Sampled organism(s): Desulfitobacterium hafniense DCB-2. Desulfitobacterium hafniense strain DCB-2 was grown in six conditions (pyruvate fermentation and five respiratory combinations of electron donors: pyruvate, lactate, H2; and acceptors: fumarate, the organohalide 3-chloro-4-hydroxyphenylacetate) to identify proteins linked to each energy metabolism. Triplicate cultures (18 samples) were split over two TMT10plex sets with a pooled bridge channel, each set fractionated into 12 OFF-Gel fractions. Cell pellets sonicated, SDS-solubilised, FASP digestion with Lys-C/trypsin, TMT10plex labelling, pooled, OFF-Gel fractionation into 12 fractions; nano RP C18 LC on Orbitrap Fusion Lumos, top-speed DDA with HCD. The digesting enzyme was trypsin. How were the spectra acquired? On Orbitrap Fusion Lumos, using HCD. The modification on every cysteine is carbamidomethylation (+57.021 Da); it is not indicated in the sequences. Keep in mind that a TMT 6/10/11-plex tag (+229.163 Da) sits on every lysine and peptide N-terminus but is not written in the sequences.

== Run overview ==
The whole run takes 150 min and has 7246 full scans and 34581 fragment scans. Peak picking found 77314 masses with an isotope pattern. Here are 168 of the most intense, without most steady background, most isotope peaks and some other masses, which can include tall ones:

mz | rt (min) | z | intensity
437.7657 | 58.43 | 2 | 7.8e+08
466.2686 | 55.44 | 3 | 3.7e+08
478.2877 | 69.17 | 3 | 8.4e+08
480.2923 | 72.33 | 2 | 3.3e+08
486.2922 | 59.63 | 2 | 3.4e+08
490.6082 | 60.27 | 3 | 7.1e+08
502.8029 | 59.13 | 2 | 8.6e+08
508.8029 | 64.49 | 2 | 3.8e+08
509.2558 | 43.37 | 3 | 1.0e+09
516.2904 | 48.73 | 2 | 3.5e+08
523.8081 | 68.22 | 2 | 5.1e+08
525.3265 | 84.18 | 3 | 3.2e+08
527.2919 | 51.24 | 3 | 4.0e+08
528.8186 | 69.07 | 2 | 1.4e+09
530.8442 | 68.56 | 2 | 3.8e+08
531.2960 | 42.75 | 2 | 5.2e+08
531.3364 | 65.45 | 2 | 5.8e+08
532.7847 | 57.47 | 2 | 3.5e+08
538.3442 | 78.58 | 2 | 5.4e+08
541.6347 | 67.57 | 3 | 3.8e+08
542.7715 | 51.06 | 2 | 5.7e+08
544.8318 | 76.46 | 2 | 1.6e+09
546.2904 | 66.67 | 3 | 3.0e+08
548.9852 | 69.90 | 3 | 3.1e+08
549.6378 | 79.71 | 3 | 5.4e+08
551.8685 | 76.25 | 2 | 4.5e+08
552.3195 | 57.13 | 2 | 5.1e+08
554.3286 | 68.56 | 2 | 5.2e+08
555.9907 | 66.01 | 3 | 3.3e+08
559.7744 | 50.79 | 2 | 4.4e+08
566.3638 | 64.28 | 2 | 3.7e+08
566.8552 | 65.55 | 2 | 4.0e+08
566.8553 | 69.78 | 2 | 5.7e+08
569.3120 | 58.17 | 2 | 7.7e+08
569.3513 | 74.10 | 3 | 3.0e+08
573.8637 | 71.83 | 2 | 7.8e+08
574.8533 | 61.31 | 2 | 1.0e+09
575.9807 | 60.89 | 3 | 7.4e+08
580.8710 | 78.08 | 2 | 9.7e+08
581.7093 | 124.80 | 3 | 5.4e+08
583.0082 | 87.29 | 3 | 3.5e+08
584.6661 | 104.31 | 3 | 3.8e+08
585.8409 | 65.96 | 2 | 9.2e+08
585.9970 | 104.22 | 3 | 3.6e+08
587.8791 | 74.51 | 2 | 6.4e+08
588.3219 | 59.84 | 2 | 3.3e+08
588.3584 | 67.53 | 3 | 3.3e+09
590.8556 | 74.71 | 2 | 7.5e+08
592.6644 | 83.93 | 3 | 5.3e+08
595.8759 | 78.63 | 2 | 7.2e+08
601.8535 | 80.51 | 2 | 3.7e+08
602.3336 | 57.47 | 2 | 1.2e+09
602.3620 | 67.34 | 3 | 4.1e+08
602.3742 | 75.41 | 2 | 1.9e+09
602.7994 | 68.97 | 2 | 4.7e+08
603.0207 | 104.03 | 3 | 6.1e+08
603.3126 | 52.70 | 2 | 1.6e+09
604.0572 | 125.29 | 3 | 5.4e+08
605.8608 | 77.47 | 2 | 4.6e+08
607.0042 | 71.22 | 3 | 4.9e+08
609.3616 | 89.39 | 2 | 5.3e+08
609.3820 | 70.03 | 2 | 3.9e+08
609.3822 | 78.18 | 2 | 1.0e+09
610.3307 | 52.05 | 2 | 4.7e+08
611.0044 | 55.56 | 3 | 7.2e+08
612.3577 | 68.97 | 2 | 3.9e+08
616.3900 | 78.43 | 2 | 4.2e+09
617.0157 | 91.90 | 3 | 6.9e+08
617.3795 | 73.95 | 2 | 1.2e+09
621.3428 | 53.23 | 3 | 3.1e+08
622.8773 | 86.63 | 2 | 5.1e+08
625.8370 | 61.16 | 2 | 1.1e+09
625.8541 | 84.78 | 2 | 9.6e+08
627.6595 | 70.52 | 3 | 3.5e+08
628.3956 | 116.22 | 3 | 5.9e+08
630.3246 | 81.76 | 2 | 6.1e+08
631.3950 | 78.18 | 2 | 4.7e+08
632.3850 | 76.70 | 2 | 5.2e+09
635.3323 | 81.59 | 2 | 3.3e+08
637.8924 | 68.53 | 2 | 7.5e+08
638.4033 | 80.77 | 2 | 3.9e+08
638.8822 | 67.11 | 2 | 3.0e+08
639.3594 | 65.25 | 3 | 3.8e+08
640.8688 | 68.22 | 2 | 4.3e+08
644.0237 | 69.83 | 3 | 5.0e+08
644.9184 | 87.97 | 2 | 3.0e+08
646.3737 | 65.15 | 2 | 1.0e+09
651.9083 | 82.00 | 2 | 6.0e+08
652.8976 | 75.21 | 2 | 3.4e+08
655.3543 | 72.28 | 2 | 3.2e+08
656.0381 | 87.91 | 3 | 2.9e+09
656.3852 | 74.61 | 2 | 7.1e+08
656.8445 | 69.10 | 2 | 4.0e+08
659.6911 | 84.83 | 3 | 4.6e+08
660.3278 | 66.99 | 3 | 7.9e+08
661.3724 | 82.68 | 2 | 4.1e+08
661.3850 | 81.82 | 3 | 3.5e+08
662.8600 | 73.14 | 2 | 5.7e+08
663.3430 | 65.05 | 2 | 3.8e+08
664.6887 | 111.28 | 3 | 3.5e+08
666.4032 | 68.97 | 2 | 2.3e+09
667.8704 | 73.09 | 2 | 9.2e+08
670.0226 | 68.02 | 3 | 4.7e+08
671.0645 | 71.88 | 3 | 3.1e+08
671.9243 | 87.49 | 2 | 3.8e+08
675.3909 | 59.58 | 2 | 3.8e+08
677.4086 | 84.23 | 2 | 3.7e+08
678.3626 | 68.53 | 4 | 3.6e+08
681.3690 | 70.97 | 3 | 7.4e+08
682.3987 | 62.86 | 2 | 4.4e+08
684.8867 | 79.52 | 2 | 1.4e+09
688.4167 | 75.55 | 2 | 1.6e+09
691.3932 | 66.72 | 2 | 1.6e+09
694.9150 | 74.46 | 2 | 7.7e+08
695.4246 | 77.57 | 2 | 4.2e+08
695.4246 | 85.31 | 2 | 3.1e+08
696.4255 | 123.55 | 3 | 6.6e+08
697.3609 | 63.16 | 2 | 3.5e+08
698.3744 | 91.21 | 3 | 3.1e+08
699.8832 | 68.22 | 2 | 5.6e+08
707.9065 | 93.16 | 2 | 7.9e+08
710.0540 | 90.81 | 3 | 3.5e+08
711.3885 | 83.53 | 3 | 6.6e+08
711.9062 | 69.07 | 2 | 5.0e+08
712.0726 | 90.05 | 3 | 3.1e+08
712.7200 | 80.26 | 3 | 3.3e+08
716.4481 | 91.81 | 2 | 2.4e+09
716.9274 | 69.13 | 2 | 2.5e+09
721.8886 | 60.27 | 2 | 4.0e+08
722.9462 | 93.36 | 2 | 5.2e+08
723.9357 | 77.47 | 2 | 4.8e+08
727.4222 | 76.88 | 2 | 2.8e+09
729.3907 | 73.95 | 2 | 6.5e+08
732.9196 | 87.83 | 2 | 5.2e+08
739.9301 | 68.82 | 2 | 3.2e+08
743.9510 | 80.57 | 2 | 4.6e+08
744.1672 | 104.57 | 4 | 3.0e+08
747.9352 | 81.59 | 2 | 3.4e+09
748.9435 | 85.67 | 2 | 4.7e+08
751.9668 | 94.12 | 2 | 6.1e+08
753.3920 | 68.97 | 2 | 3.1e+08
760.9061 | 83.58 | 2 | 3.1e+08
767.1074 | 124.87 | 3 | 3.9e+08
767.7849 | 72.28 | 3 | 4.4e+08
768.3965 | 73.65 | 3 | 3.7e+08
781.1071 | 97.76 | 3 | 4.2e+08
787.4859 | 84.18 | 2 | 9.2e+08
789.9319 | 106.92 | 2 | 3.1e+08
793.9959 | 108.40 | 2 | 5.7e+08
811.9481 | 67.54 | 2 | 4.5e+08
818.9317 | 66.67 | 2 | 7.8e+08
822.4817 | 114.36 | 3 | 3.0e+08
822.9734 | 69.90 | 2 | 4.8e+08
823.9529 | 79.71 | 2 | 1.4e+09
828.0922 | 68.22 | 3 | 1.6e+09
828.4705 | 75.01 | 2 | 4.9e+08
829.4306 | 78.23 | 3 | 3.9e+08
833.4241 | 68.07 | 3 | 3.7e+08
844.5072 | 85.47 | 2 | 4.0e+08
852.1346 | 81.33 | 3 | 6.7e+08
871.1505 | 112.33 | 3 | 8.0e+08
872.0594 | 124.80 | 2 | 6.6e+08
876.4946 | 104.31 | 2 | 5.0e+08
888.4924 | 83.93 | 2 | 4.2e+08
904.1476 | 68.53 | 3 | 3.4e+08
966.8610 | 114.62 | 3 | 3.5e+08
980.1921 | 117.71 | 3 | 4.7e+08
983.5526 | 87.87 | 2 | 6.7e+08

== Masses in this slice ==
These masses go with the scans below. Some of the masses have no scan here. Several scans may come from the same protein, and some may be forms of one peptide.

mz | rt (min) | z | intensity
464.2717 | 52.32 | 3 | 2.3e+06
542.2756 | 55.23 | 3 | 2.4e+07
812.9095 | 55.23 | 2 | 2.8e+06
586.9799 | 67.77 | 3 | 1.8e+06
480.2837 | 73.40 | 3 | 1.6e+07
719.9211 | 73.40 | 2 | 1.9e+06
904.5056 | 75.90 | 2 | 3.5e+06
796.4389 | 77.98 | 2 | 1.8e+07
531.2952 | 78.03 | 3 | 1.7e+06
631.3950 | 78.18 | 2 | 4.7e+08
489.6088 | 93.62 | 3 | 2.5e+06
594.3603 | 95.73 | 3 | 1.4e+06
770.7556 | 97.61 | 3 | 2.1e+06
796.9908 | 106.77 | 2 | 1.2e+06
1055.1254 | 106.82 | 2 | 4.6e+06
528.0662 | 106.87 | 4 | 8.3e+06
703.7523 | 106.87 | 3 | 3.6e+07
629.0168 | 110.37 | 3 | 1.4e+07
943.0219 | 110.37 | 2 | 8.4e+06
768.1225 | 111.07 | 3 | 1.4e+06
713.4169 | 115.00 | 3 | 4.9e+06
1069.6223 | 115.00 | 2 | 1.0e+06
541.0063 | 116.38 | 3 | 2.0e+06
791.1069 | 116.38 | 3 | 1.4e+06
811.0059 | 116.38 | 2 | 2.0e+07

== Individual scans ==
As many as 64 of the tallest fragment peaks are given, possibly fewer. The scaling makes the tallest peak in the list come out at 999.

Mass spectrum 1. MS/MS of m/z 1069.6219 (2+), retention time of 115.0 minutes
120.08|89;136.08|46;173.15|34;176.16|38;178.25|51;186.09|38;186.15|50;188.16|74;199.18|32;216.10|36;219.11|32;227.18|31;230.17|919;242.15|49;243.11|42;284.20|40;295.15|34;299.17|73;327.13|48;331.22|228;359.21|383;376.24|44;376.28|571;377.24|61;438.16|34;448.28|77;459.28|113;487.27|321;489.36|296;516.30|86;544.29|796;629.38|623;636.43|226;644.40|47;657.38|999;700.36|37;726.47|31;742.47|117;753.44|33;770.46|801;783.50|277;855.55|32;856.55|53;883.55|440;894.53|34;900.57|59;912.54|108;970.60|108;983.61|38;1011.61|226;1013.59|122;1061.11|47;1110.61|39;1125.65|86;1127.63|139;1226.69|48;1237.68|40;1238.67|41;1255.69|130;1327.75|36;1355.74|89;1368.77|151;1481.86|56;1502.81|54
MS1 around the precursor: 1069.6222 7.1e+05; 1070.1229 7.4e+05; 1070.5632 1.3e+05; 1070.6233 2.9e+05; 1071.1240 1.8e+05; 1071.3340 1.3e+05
Peptide: EQGIILQNTEFFLK, near certain
Fragment assignments:
mz,ion
120.08,imm F
186.09,int. QG
199.18,int. II-CO
216.10,int. NT
227.18,int. II
230.17,cleaved tag
242.15,int. LQ
243.11,int. QN
284.20,int. GII
295.15,int. FF
299.17,int. QGI
331.22,a1
359.21,b1
376.28,y1
459.28,a2
487.27,b2
489.36,y2
516.30,a3
544.29,b3
629.38,a4
636.43,y3
657.38,b4
742.47,a5
753.44,b5-NH3
770.46,b5
783.50,y4
855.55,a6
883.55,b6
894.53,y5-H2O
912.54,y5
983.61,a7
1011.61,b7
1013.59,y6
1061.11,precursor-NH3++
1110.61,y7-NH3
1125.65,b8
1127.63,y7
1226.69,b9
1237.68,y8-H2O
1238.67,y8-NH3
1255.69,y8
1327.75,a10
1355.74,b10
1368.77,y9
1481.86,y10
1502.81,b11

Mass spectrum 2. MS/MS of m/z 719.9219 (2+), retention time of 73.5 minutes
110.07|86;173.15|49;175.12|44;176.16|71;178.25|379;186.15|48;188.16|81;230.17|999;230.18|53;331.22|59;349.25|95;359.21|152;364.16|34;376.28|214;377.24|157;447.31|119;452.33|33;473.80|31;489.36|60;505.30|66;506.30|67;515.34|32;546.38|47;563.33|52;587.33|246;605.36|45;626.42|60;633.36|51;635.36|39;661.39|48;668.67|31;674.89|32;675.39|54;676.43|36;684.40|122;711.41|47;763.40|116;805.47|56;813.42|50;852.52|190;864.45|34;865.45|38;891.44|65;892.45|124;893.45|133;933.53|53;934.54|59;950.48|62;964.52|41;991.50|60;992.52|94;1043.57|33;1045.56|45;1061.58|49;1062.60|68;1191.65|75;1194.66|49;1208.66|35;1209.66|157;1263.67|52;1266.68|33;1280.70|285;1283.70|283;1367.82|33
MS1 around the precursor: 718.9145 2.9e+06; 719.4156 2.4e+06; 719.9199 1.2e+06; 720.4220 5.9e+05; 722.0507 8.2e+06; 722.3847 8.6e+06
Peptide: ELDPEHLK, very likely
Fragment assignments:
mz,ion
110.07,imm H
230.17,cleaved tag
331.22,a1
359.21,b1
364.16,int. PEH
376.28,y1
489.36,y2
587.33,b3
626.42,y3
711.41,precursor-NH3++
813.42,b5
852.52,y5
950.48,b6
1045.56,b7-H2O

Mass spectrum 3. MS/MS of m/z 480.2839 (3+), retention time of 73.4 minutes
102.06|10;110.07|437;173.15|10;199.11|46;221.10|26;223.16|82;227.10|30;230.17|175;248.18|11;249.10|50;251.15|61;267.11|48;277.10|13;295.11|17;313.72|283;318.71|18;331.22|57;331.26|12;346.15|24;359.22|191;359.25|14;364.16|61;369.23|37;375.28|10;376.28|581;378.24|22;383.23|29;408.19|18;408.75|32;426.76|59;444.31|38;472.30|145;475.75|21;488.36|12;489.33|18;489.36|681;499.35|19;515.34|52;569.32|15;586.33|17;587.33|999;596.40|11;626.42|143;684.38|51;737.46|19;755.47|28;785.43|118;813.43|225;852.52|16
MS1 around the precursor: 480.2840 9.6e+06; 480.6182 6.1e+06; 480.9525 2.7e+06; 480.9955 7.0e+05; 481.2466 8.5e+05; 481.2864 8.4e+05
The same neutral mass as scan 2, in a different charge state and at about the same time. Shared peaks include scan 2's b1, b3, b5, y1, y2, y3 and y5.
Peptide: ELDPEHLK, near certain
Fragment assignments:
mz,ion
102.06,imm E
110.07,imm H
199.11,int. PE-CO
223.16,int. HL-CO
227.10,int. PE
230.17,cleaved tag
249.10,int. EH-H2O
251.15,int. HL
267.11,int. EH
313.72,y3++
331.22,a1
346.15,int. PEH-H2O
359.22,b1
359.25,y1-NH3
364.16,int. PEH
369.23,y4-H2O++
376.28,y1
378.24,y4++
426.76,y5++
444.31,a2
472.30,b2
475.75,b6++
489.36,y2
569.32,b3-H2O
587.33,b3
626.42,y3
684.38,b4
737.46,y4-H2O
755.47,y4
785.43,a5
813.43,b5
852.52,y5

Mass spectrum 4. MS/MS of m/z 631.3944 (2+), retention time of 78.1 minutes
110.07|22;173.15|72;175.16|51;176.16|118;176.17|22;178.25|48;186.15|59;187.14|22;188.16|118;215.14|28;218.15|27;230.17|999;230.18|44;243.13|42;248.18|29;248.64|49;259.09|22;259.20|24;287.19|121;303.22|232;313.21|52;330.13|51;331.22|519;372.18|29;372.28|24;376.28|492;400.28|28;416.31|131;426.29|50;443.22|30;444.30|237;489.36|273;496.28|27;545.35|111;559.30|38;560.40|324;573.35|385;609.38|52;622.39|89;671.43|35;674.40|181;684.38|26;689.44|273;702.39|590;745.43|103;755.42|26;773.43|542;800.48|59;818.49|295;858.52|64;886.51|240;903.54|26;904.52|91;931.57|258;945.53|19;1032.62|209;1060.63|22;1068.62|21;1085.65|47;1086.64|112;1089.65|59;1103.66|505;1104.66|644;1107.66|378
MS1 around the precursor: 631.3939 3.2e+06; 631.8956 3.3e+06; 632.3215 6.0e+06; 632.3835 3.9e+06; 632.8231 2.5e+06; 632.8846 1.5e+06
Peptide: TIEEALK, near certain
Fragment assignments:
mz,ion
215.14,int. IE-CO
230.17,cleaved tag
243.13,int. IE
259.09,int. EE
303.22,a1
330.13,int. EEA
331.22,b1
372.18,int. IEE
376.28,y1
416.31,a2
426.29,b2-H2O
443.22,int. IEEA
444.30,b2
489.36,y2
545.35,a3
560.40,y3
573.35,b3
622.39,precursor-H2O++
671.43,y4-H2O
674.40,a4
684.38,b4-H2O
689.44,y4
702.39,b4
745.43,a5
755.42,b5-H2O
773.43,b5
800.48,y5-H2O
818.49,y5
858.52,a6
886.51,b6
931.57,y6

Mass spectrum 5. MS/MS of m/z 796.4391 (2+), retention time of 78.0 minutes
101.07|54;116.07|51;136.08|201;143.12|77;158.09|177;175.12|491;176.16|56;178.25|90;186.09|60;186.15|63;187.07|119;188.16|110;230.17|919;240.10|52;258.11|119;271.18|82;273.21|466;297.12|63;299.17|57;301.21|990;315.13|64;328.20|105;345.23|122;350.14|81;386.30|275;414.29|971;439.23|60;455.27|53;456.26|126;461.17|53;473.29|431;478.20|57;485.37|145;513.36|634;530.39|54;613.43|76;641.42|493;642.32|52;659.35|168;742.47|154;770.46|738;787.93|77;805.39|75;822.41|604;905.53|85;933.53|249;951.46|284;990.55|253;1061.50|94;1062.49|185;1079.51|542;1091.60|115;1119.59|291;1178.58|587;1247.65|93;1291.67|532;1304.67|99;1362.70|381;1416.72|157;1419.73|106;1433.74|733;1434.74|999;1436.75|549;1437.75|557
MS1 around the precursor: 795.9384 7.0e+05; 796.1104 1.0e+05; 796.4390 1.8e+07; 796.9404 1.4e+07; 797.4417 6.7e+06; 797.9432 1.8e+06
Peptide: ALVQEYGEQGLR, near certain
Fragment assignments:
mz,ion
101.07,imm Q
136.08,imm Y
158.09,y1-NH3
175.12,y1
186.09,int. QG
187.07,int. GE
230.17,cleaved tag
240.10,int. QE-H2O
258.11,int. QE
271.18,y2-NH3
273.21,a1
297.12,int. GEQ-H2O
299.17,int. QGL
301.21,b1
315.13,int. GEQ
328.20,y3-NH3
345.23,y3
350.14,int. EYG
386.30,a2
414.29,b2
455.27,y4-H2O
456.26,y4-NH3
473.29,y4
478.20,int. QEYG
485.37,a3
513.36,b3
613.43,a4
641.42,b4
642.32,y6-NH3
659.35,y6
742.47,a5
770.46,b5
787.93,precursor-NH3++
805.39,y7-NH3
822.41,y7
905.53,a6
933.53,b6
951.46,y8
990.55,b7
1061.50,y9-H2O
1062.49,y9-NH3
1079.51,y9
1091.60,a8
1119.59,b8
1178.58,y10
1247.65,b9
1291.67,y11
1304.67,b10

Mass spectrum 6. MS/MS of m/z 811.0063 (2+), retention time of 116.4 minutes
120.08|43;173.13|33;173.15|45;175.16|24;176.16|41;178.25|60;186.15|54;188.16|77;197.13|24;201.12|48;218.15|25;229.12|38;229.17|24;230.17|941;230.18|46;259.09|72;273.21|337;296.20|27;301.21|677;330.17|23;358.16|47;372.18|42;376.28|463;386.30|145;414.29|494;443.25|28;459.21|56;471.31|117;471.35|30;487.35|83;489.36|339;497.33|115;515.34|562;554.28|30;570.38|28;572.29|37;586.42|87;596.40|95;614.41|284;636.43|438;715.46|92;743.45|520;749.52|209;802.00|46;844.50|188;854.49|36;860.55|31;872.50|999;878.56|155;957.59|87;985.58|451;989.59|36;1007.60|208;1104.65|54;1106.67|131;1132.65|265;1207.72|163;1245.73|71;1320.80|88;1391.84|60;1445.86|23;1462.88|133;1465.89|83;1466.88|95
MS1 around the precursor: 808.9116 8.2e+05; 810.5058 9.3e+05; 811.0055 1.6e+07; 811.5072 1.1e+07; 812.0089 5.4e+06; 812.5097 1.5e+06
Peptide: ALTVEEIFLK, near certain
Fragment assignments:
mz,ion
120.08,imm F
173.13,int. TV-CO
201.12,int. TV
229.12,int. VE
230.17,cleaved tag
259.09,int. EE
273.21,a1
301.21,b1
330.17,int. TVE
358.16,int. VEE
372.18,int. EEI
376.28,y1
386.30,a2
414.29,b2
443.25,int. LTVE
459.21,int. TVEE
471.35,y2-H2O
487.35,a3
489.36,y2
497.33,b3-H2O
515.34,b3
586.42,a4
596.40,b4-H2O
614.41,b4
636.43,y3
715.46,a5
743.45,b5
749.52,y4
802.00,precursor-H2O++
844.50,a6
854.49,b6-H2O
860.55,y5-H2O
872.50,b6
878.56,y5
957.59,a7
985.58,b7
989.59,y6-H2O
1007.60,y6
1104.65,a8
1106.67,y7
1132.65,b8
1207.72,y8
1245.73,b9
1320.80,y9

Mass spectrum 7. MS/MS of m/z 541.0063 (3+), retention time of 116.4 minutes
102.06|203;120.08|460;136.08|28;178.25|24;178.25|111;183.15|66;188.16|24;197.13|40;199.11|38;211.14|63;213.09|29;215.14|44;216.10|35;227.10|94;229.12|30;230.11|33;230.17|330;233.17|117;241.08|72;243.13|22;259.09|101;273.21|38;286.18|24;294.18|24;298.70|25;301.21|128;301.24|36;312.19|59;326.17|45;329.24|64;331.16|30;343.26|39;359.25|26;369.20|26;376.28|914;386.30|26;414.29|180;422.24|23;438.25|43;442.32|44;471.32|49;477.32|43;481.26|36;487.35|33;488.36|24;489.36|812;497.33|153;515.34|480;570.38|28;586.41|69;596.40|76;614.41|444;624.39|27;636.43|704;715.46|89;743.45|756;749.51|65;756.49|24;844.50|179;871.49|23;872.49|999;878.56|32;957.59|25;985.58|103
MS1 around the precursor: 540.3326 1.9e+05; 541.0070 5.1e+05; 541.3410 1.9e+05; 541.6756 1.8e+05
Same neutral mass as scan 6, at another charge and at about the same time. Recurring here: that scan's b5, b6, b7, y1, y2, y3, y4 and y5.
Peptide: ALTVEEIFLK, near certain
Fragment assignments:
mz,ion
102.06,imm E
120.08,imm F
197.13,int. LT-H2O
215.14,int. LT
229.12,int. VE
230.17,cleaved tag
241.08,int. EE-H2O
243.13,int. EI
259.09,int. EE
273.21,a1
301.21,b1
359.25,y1-NH3
376.28,y1
386.30,a2
414.29,b2
487.35,a3
489.36,y2
497.33,b3-H2O
515.34,b3
586.41,a4
596.40,b4-H2O
614.41,b4
636.43,y3
715.46,a5
743.45,b5
749.51,y4
844.50,a6
872.49,b6
878.56,y5
957.59,a7
985.58,b7

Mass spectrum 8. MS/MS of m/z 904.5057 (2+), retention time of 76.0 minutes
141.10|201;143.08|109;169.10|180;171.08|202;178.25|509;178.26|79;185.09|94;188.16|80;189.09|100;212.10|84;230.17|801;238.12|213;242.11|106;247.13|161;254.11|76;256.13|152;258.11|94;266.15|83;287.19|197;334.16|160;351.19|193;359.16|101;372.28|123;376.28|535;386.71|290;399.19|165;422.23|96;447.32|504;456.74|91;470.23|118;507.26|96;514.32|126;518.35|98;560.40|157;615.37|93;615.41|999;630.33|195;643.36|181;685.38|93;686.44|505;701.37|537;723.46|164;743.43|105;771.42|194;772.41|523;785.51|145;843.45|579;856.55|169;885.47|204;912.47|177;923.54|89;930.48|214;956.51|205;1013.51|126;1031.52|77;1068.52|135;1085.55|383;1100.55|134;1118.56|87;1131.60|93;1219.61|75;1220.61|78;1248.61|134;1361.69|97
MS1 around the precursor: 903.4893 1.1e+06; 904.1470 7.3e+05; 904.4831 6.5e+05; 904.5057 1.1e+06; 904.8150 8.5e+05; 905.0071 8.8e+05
Peptide: GLNEQNAEYIAK, near certain
Fragment assignments:
mz,ion
230.17,cleaved tag
287.19,b1
372.28,a2
376.28,y1
447.32,y2
514.32,b3
560.40,y3
615.37,a4
643.36,b4
723.46,y4
743.43,a5
771.42,b5
885.47,b6
923.54,y6
956.51,b7
1068.52,b8-NH3
1085.55,b8
1220.61,a9
1248.61,b9
1361.69,b10
Looks chimeric with: AEEAAAASTSTSTSTSTAAVAPAAK (3+, m/z 904.15): y3 518.35, y4 615.41, b4 630.33, y5 686.44, b5 701.37, b6 772.41, y6 785.51, b7 843.45, y7 856.55, b8 930.48, b9 1031.52, b10 1118.56, b11 1219.61

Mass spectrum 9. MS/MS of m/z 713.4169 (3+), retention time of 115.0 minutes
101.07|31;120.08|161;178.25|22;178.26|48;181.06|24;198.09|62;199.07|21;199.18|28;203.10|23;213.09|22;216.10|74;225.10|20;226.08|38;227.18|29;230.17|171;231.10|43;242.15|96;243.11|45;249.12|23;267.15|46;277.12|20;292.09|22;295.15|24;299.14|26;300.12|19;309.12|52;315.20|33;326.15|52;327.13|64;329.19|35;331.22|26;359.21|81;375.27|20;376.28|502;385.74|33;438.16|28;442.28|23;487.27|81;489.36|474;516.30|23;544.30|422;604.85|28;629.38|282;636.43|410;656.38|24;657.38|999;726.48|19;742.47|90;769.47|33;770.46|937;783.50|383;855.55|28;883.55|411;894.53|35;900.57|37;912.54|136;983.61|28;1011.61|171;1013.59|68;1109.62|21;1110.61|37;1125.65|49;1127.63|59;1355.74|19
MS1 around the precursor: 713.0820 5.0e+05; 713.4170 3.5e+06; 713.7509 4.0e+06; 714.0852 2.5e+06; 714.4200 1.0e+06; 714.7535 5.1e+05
The same neutral mass as scan 1, in a different charge state and at about the same time. Recurring here: scan 1's b10, y1, y2, y3, y4, y5, y6 and y7.
Peptide: EQGIILQNTEFFLK, near certain
Fragment assignments:
mz,ion
101.07,imm Q
120.08,imm F
198.09,int. NT-H2O
199.18,int. II-CO
203.10,int. TE-CO
213.09,int. TE-H2O
216.10,int. NT
227.18,int. II
230.17,cleaved tag
231.10,int. TE
242.15,int. LQ
243.11,int. QN
249.12,int. EF-CO
267.15,int. FF-CO
277.12,int. EF
295.15,int. FF
331.22,a1
359.21,b1
376.28,y1
487.27,b2
489.36,y2
516.30,a3
544.30,b3
629.38,a4
636.43,y3
657.38,b4
742.47,a5
770.46,b5
783.50,y4
855.55,a6
883.55,b6
894.53,y5-H2O
912.54,y5
983.61,a7
1011.61,b7
1013.59,y6
1109.62,y7-H2O
1110.61,y7-NH3
1125.65,b8
1127.63,y7
1355.74,b10

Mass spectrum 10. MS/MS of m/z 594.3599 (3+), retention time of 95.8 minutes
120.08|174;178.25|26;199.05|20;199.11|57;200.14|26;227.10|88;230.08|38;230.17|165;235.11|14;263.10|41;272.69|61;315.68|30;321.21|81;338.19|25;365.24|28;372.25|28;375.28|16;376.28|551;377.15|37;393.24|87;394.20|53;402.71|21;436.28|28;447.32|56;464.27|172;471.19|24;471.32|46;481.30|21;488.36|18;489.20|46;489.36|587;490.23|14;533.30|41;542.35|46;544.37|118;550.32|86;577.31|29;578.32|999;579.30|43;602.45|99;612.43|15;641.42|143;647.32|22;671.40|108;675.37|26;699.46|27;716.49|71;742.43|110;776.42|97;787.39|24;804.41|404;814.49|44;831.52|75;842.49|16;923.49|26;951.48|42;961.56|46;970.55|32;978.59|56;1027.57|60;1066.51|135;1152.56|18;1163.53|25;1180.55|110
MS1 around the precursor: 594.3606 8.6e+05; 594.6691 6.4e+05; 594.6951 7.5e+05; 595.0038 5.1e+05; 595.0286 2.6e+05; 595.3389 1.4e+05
Peptide: AAVAEALDGLPPAK, near certain
Fragment assignments:
mz,ion
230.17,cleaved tag
272.69,y3++
321.21,y4++
372.25,b2
376.28,y1
447.32,y2
471.32,b3
542.35,b4
544.37,y3
641.42,y4
671.40,b5
742.43,b6
970.55,b8
1027.57,b9

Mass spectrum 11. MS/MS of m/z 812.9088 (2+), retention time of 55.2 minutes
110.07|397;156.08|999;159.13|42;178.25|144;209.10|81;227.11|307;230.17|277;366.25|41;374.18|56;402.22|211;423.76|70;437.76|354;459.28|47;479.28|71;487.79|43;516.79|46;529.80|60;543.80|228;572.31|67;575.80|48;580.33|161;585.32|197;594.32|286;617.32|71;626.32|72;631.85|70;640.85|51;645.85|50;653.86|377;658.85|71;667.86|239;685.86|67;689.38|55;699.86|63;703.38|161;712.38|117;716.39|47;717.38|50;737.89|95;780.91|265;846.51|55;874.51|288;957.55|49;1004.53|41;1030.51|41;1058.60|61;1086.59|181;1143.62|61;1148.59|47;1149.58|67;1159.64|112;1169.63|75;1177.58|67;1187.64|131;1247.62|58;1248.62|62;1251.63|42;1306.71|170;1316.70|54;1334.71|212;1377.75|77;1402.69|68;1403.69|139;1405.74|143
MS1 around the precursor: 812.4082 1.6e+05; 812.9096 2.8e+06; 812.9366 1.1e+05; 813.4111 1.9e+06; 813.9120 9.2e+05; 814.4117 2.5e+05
Peptide: GDKDM(ox)ETFAH, near certain
Fragment assignments:
mz,ion
110.07,imm H
156.08,y1
209.10,y2-H2O
227.11,y2
230.17,cleaved tag
374.18,y3
402.22,b2
575.80,b6++
617.32,b7-H2O++
626.32,b7++
699.86,b8++
780.91,precursor-CH4SO++
846.51,a4
874.51,b4
957.55,b5-CH4SO
1086.59,b6-CH4SO
1187.64,b7-CH4SO
1251.63,b7
1334.71,b8-CH4SO
1405.74,b9-CH4SO

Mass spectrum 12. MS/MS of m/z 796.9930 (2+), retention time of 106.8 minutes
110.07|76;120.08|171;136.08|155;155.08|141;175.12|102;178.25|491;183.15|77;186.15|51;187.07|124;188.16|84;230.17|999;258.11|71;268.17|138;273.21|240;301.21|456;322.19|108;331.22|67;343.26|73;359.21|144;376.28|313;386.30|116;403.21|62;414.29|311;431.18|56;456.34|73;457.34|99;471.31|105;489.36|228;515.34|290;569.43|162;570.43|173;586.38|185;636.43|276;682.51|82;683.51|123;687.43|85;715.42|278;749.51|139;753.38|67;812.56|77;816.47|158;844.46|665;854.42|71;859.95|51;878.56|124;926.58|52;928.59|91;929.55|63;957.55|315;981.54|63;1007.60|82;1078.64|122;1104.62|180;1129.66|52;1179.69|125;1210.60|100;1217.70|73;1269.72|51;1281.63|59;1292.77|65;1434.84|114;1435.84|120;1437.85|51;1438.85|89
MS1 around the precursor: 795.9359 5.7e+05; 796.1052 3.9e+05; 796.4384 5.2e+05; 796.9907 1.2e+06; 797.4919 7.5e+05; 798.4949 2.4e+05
Peptide: ALTAEEIFLK, near certain
Fragment assignments:
mz,ion
120.08,imm F
230.17,cleaved tag
273.21,a1
301.21,b1
376.28,y1
386.30,a2
414.29,b2
431.18,int. TAEE
489.36,y2
515.34,b3
586.38,b4
636.43,y3
687.43,a5
715.42,b5
749.51,y4
816.47,a6
844.46,b6
878.56,y5
929.55,a7
957.55,b7
1007.60,y6
1078.64,y7
1104.62,b8
1179.69,y8
1217.70,b9
1292.77,y9

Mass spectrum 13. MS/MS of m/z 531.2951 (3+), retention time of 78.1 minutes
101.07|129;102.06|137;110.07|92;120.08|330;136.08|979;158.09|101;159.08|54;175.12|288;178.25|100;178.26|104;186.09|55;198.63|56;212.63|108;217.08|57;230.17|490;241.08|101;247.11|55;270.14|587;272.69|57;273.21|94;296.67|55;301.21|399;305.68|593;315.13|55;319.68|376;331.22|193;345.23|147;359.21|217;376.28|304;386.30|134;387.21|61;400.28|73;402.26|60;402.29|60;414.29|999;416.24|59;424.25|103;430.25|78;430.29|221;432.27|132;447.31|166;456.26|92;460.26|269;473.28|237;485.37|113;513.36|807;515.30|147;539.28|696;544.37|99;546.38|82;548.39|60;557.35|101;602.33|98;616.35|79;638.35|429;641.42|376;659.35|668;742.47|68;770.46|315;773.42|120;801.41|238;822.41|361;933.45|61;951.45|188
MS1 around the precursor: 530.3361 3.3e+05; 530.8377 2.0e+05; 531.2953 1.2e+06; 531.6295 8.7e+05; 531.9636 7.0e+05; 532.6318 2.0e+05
The same neutral mass as scan 5, at another charge and at about the same time. Shared peaks include scan 5's b4, b5, y1, y3, y4, y6, y7 and y8.
Peptide: ALVQEYGEQGLR, near certain
Fragment assignments:
mz,ion
101.07,imm Q
102.06,imm E
136.08,imm Y
158.09,y1-NH3
175.12,y1
186.09,int. QG
230.17,cleaved tag
273.21,a1
301.21,b1
315.13,int. GEQ
345.23,y3
386.30,a2
414.29,b2
456.26,y4-NH3
473.28,y4
485.37,a3
513.36,b3
602.33,y5
641.42,b4
659.35,y6
742.47,a5
770.46,b5
822.41,y7
933.45,y8-H2O
951.45,y8

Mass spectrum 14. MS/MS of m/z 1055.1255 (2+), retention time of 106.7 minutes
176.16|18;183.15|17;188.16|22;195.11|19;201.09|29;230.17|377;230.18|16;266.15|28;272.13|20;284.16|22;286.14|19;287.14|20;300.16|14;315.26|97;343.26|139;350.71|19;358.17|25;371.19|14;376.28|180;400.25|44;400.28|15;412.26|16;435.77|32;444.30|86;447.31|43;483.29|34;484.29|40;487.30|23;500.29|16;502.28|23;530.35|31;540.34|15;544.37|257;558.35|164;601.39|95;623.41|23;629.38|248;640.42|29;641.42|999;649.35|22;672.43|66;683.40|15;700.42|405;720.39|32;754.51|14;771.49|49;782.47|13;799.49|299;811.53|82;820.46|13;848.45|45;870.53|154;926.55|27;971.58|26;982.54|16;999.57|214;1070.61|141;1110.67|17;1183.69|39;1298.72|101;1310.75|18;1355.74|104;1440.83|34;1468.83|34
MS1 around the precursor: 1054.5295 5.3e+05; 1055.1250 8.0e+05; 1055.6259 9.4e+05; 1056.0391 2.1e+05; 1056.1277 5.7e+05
Relative to scan 10, this peptide measures about 328.18 Da heavier. The peaks in common include scan 10's y1, y2, y3 and y4. Shifted by that mass: scan 10's b2 to 700.42 (b5 here), b3 to 799.49 (b6 here), b4 to 870.53 (b7 here), b5 to 999.57 (b8 here), b6 to 1070.61 (b9 here).
Peptide: ITNAAVAEALDGLPPAK, near certain
Fragment assignments:
mz,ion
195.11,int. PP
201.09,int. AE
230.17,cleaved tag
266.15,int. PPA
272.13,int. AEA
286.14,int. LDG
287.14,int. TNA
300.16,int. VAE
315.26,a1
343.26,b1
358.17,int. TNAA
371.19,int. AVAE
376.28,y1
444.30,b2
447.31,y2
530.35,a3
540.34,b3-H2O
544.37,y3
558.35,b3
601.39,a4
623.41,y4-H2O
629.38,b4
641.42,y4
672.43,a5
683.40,b5-NH3
700.42,b5
754.51,y5
771.49,a6
782.47,b6-NH3
799.49,b6
811.53,y6
870.53,b7
926.55,y7
971.58,a8
982.54,b8-NH3
999.57,b8
1070.61,b9
1110.67,y9
1183.69,b10
1298.72,b11
1310.75,y11
1355.74,b12
1440.83,a13
1468.83,b13

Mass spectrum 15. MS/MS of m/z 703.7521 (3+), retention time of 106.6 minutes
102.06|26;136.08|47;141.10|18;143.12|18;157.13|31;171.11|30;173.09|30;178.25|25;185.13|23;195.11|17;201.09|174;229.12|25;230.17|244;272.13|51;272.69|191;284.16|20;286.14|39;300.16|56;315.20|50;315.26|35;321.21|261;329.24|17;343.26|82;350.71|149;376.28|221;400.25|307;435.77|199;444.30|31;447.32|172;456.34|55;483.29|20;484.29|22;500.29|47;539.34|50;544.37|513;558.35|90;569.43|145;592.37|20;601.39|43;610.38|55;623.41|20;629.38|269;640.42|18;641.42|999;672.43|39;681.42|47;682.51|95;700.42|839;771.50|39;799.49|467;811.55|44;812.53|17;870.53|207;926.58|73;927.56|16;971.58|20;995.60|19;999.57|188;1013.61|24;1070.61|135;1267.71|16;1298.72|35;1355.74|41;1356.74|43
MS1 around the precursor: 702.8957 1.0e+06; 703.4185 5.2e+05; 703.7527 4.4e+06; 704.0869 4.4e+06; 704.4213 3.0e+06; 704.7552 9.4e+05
The same neutral mass as scan 14, at another charge and at about the same time. The peaks in common include that scan's b8, b9, b11, b12, y1, y2, y3 and y4.
Peptide: ITNAAVAEALDGLPPAK, near certain
Fragment assignments:
mz,ion
102.06,imm E
143.12,int. AV-CO
157.13,int. AL-CO
171.11,int. AV
173.09,int. AE-CO
185.13,int. AL
195.11,int. PP
201.09,int. AE
229.12,int. LD
230.17,cleaved tag
272.13,int. AEA
272.69,y3++
286.14,int. LDG
300.16,int. VAE
315.26,a1
321.21,y4++
343.26,b1
376.28,y1
444.30,b2
447.32,y2
544.37,y3
558.35,b3
601.39,a4
623.41,y4-H2O
629.38,b4
641.42,y4
672.43,a5
700.42,b5
771.50,a6
799.49,b6
870.53,b7
971.58,a8
999.57,b8
1070.61,b9
1298.72,b11
1355.74,b12
1356.74,b12 13C

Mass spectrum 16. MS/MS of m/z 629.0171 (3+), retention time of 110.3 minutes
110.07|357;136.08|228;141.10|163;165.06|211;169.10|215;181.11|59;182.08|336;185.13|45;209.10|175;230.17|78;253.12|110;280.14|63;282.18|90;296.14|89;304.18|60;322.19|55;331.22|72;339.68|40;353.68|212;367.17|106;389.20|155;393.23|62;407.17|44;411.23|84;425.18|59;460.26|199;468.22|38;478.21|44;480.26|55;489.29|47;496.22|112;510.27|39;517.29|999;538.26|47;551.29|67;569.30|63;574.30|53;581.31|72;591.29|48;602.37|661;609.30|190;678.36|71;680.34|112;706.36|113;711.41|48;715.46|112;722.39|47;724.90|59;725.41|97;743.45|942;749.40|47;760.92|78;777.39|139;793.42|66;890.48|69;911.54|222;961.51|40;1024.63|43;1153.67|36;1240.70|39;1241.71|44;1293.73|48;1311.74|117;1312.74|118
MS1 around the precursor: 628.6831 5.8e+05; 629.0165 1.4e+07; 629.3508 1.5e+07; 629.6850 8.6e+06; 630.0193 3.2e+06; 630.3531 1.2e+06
Peptide: TEGILPALESAHALAY, near certain
Fragment assignments:
mz,ion
110.07,imm H
136.08,imm Y
141.10,int. PA-CO
169.10,int. PA
181.11,int. AH-CO
182.08,y1
185.13,int. AL
209.10,int. AH
230.17,cleaved tag
253.12,y2
280.14,int. AHA
282.18,int. LPA
296.14,int. SAH
322.19,int. HAL
331.22,b1
367.17,int. SAHA
393.23,int. AHAL
411.23,int. PALE
425.18,int. ESAH
460.26,b2
489.29,a3
517.29,b3
569.30,int. PALESA
574.30,y5
715.46,a5
724.90,b12++
725.41,b12++ 13C
743.45,b5
911.54,b7
1024.63,b8
1153.67,b9
1240.70,b10
1241.71,b10 13C
1293.73,b11-H2O
1311.74,b11
1312.74,b11 13C

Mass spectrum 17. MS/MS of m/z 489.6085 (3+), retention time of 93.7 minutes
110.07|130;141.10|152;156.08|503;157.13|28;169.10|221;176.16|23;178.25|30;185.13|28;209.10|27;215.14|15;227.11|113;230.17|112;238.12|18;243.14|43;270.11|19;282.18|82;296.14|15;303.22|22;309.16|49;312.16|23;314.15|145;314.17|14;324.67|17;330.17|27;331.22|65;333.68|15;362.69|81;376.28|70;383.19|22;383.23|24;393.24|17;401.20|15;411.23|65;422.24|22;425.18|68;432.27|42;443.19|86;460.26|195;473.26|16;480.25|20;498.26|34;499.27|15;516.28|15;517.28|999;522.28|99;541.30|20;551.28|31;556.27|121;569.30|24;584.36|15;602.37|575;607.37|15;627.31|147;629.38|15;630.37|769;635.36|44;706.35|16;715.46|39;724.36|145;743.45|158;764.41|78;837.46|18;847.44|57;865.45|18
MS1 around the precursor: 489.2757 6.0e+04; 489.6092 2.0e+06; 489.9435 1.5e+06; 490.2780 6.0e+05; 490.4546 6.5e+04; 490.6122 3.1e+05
Against scan 16, this peptide measures about 418.23 Da lighter. Shared peaks include scan 16's b1, b2, b3 and b5. Moved by the same mass: scan 16's y5 to 156.08 (y1 here).
Peptide: TEGILPALESAH, near certain
Fragment assignments:
mz,ion
110.07,imm H
141.10,int. PA-CO
156.08,y1
157.13,int. AL-CO
169.10,int. PA
185.13,int. AL
209.10,y2-H2O
215.14,int. LE-CO
227.11,y2
230.17,cleaved tag
243.14,int. LE
282.18,int. LPA
296.14,y3-H2O
303.22,a1
312.16,int. LES-H2O
314.15,y3
314.17,int. ALE
330.17,int. LES
331.22,b1
362.69,y7++
401.20,int. ALES
411.23,int. PALE
425.18,y4-H2O
432.27,a2
443.19,y4
460.26,b2
498.26,int. PALES
499.27,b3-H2O
517.28,b3
556.27,y5
569.30,int. PALESA
602.37,a4
627.31,y6
630.37,b4
706.35,y7-H2O
715.46,a5
724.36,y7
743.45,b5
837.46,y8

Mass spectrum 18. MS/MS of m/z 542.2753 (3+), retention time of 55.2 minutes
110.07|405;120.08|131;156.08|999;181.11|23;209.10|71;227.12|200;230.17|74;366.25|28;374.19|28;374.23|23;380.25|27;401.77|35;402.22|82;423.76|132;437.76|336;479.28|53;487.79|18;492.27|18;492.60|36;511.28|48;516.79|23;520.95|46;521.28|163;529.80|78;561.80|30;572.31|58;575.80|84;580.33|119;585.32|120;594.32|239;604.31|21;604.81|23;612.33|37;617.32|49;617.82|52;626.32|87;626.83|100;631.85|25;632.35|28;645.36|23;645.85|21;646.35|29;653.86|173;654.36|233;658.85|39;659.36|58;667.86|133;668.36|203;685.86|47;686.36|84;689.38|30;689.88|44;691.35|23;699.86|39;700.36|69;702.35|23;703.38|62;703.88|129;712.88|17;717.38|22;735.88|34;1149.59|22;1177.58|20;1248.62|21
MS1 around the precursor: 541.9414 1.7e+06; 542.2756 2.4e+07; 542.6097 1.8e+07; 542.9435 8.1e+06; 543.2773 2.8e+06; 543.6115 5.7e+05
Same neutral mass as scan 11, at another charge and at about the same time. The peaks in common include scan 11's b2, b6++, b7++, b8++, y1, y2 and y3.
Peptide: GDKDM(ox)ETFAH, near certain
Fragment assignments:
mz,ion
110.07,imm H
120.08,imm F
156.08,y1
209.10,y2-H2O
227.12,y2
230.17,cleaved tag
374.19,y3
374.23,a2
380.25,b3++
402.22,b2
437.76,b4++
511.28,b5++
520.95,precursor-CH4SO+++
575.80,b6++
617.32,b7-H2O++
617.82,b7-H2O++ 13C
626.32,b7++
626.83,b7++ 13C
699.86,b8++

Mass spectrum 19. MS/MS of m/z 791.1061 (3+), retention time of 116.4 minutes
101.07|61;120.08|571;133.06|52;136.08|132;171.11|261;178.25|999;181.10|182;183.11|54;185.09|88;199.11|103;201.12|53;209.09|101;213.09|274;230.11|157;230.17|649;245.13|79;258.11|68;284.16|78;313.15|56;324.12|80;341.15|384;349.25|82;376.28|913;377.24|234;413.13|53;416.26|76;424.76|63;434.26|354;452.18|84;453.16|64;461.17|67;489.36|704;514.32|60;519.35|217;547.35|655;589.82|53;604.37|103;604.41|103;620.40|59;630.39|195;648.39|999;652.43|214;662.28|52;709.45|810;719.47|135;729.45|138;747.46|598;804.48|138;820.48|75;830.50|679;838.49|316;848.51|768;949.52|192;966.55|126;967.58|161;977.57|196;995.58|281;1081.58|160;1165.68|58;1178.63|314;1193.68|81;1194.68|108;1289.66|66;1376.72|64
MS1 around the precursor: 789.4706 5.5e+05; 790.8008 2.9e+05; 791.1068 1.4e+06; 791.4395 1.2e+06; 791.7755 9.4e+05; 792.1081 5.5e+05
Peptide: FGITVTFPTPDQEGYLK, near certain
Fragment assignments:
mz,ion
101.07,imm Q
120.08,imm F
136.08,imm Y
171.11,int. GI
181.10,int. PT-H2O
183.11,int. TV-H2O
185.09,int. PD-CO
199.11,int. PT
201.12,int. TV
213.09,int. PD
230.11,int. QE-CO
230.17,cleaved tag
245.13,int. FP
258.11,int. QE
341.15,int. PDQ
349.25,a1
376.28,y1
377.24,b1
416.26,b2-H2O
434.26,b2
489.36,y2
519.35,a3
547.35,b3
589.82,y8++
620.40,a4
630.39,b4-H2O
648.39,b4
652.43,y3
709.45,y4
719.47,a5
729.45,b5-H2O
747.46,b5
820.48,y5-H2O
830.50,b6-H2O
838.49,y5
848.51,b6
949.52,y6-NH3
966.55,y6
967.58,a7
977.57,b7-H2O
995.58,b7
1081.58,y7
1165.68,a9
1178.63,y8
1193.68,b9
1194.68,b9 13C

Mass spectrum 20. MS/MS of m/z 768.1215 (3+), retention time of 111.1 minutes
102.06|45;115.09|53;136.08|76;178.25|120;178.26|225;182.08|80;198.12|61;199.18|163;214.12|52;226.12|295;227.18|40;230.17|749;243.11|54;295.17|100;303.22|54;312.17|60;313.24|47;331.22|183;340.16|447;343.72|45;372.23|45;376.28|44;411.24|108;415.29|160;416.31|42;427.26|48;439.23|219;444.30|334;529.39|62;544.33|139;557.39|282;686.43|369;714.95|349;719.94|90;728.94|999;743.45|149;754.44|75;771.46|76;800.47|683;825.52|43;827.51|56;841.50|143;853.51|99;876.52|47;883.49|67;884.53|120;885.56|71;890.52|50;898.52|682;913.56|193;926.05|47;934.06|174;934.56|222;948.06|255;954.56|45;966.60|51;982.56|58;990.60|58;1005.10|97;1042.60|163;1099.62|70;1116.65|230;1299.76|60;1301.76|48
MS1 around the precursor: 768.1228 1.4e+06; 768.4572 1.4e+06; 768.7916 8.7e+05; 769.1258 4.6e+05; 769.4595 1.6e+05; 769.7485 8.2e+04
Peptide: TLLEGGLEGKPQNVLIY, near certain
Fragment assignments:
mz,ion
102.06,imm E
136.08,imm Y
182.08,y1
198.12,int. PQ-CO
199.18,int. LL-CO
214.12,int. NV
226.12,int. PQ
227.18,int. LL
230.17,cleaved tag
243.11,int. QN
295.17,y2
303.22,a1
331.22,b1
340.16,int. PQN
415.29,int. GK
416.31,a2
439.23,int. PQNV
444.30,b2
529.39,a3
544.33,int. EGK
557.39,b3
686.43,b4
719.94,b10-H2O++
728.94,b10++
743.45,b5
771.46,y12-H2O++
800.47,b6
841.50,b12++
885.56,a7
898.52,b13++
913.56,b7
948.06,b14++
1042.60,b8
1099.62,b9

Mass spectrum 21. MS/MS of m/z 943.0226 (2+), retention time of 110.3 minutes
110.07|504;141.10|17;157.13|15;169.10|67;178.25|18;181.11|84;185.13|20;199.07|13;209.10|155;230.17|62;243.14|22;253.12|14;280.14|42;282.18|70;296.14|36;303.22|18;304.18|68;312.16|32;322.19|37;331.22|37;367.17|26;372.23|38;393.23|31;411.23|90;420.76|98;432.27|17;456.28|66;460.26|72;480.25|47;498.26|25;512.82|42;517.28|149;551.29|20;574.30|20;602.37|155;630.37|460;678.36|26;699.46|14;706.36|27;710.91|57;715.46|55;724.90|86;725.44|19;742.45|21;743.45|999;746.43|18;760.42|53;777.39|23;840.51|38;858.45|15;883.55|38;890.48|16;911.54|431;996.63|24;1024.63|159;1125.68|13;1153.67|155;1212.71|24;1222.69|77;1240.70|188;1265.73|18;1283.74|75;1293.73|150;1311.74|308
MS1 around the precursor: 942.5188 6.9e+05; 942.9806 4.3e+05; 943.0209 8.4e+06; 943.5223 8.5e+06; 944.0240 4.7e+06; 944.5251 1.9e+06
Same neutral mass as scan 16, in a different charge state and at about the same time. The peaks in common include scan 16's b7, b8, b9, b10, b11, b12++, y2 and y5.
Peptide: TEGILPALESAHALAY, near certain
Fragment assignments:
mz,ion
110.07,imm H
141.10,int. PA-CO
157.13,int. AL-CO
169.10,int. PA
181.11,int. AH-CO
185.13,int. AL
209.10,int. AH
230.17,cleaved tag
243.14,int. LE
253.12,y2
280.14,int. AHA
282.18,int. LPA
296.14,int. SAH
303.22,a1
322.19,int. HAL
331.22,b1
367.17,int. SAHA
393.23,int. AHAL
411.23,int. PALE
432.27,a2
460.26,b2
498.26,int. PALES
517.28,b3
574.30,y5
602.37,a4
630.37,b4
715.46,a5
724.90,b12++
725.44,b5-H2O
743.45,b5
760.42,b13++
840.51,b6
883.55,a7
911.54,b7
996.63,a8
1024.63,b8
1125.68,a9
1153.67,b9
1212.71,a10
1222.69,b10-H2O
1240.70,b10
1283.74,a11
1293.73,b11-H2O
1311.74,b11

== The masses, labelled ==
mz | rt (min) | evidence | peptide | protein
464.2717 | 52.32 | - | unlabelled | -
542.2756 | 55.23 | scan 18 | GDKDM(ox)ETFAH | trpB
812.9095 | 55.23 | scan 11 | GDKDM(ox)ETFAH | trpB
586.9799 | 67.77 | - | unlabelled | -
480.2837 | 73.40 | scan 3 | ELDPEHLK | Transposase (B8FXV5)
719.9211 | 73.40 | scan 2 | ELDPEHLK | Transposase (B8FXV5)
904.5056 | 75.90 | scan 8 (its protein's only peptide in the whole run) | GLNEQNAEYIAK | histidine kinase (B8G277) (rests on one peptide)
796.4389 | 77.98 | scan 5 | ALVQEYGEQGLR | AAA+ ATPase domain-containing protein (B8G2F2)
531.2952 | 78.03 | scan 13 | ALVQEYGEQGLR | AAA+ ATPase domain-containing protein (B8G2F2)
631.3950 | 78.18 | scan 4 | TIEEALK | FeS cluster assembly scaffold protein NifU (B8FQR0)
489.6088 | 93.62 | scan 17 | TEGILPALESAH | trpB
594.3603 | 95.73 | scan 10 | AAVAEALDGLPPAK | FeS cluster assembly scaffold protein NifU (B8FQR0)
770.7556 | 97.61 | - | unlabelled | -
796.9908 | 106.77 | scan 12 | ALTAEEIFLK | a variant or close relative of Transposase (B8FXV5)
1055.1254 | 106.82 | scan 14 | ITNAAVAEALDGLPPAK | FeS cluster assembly scaffold protein NifU (B8FQR0)
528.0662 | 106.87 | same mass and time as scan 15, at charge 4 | ITNAAVAEALDGLPPAK | FeS cluster assembly scaffold protein NifU (B8FQR0)
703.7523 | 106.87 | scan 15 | ITNAAVAEALDGLPPAK | FeS cluster assembly scaffold protein NifU (B8FQR0)
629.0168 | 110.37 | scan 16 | TEGILPALESAHALAY | trpB
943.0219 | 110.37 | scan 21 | TEGILPALESAHALAY | trpB
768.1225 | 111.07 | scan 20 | TLLEGGLEGKPQNVLIY | AAA+ ATPase domain-containing protein (B8G2F2)
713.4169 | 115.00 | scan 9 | EQGIILQNTEFFLK | AAA+ ATPase domain-containing protein (B8G2F2)
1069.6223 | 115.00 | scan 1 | EQGIILQNTEFFLK | AAA+ ATPase domain-containing protein (B8G2F2)
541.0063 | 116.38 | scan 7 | ALTVEEIFLK | Transposase (B8FXV5)
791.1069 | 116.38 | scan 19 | FGITVTFPTPDQEGYLK | AAA+ ATPase domain-containing protein (B8G2F2)
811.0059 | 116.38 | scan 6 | ALTVEEIFLK | Transposase (B8FXV5)

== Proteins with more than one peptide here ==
- Scans 1, 5, 9, 13, 19 and 20: 4 peptides of AAA+ ATPase domain-containing protein (Dhaf_3284, B8G2F2). These scans cover residues 242-255, 278-289, 336-352 and 389-405 of its 459 residues.
- Scans 2, 3, 6, 7 and 12: 3 peptides of Transposase (Dhaf_4711, B8FXV5) or of its close relatives.
- Scans 4, 10, 14 and 15: 3 peptides of FeS cluster assembly scaffold protein NifU (Dhaf_3580, B8FQR0). These scans cover residues 76-99 of its 124 residues.
- Scans 11, 16, 17, 18 and 21: 3 peptides of Tryptophan synthase beta chain (trpB, B8FVH6). These scans cover residues 349-364 and 386-395 of its 399 residues.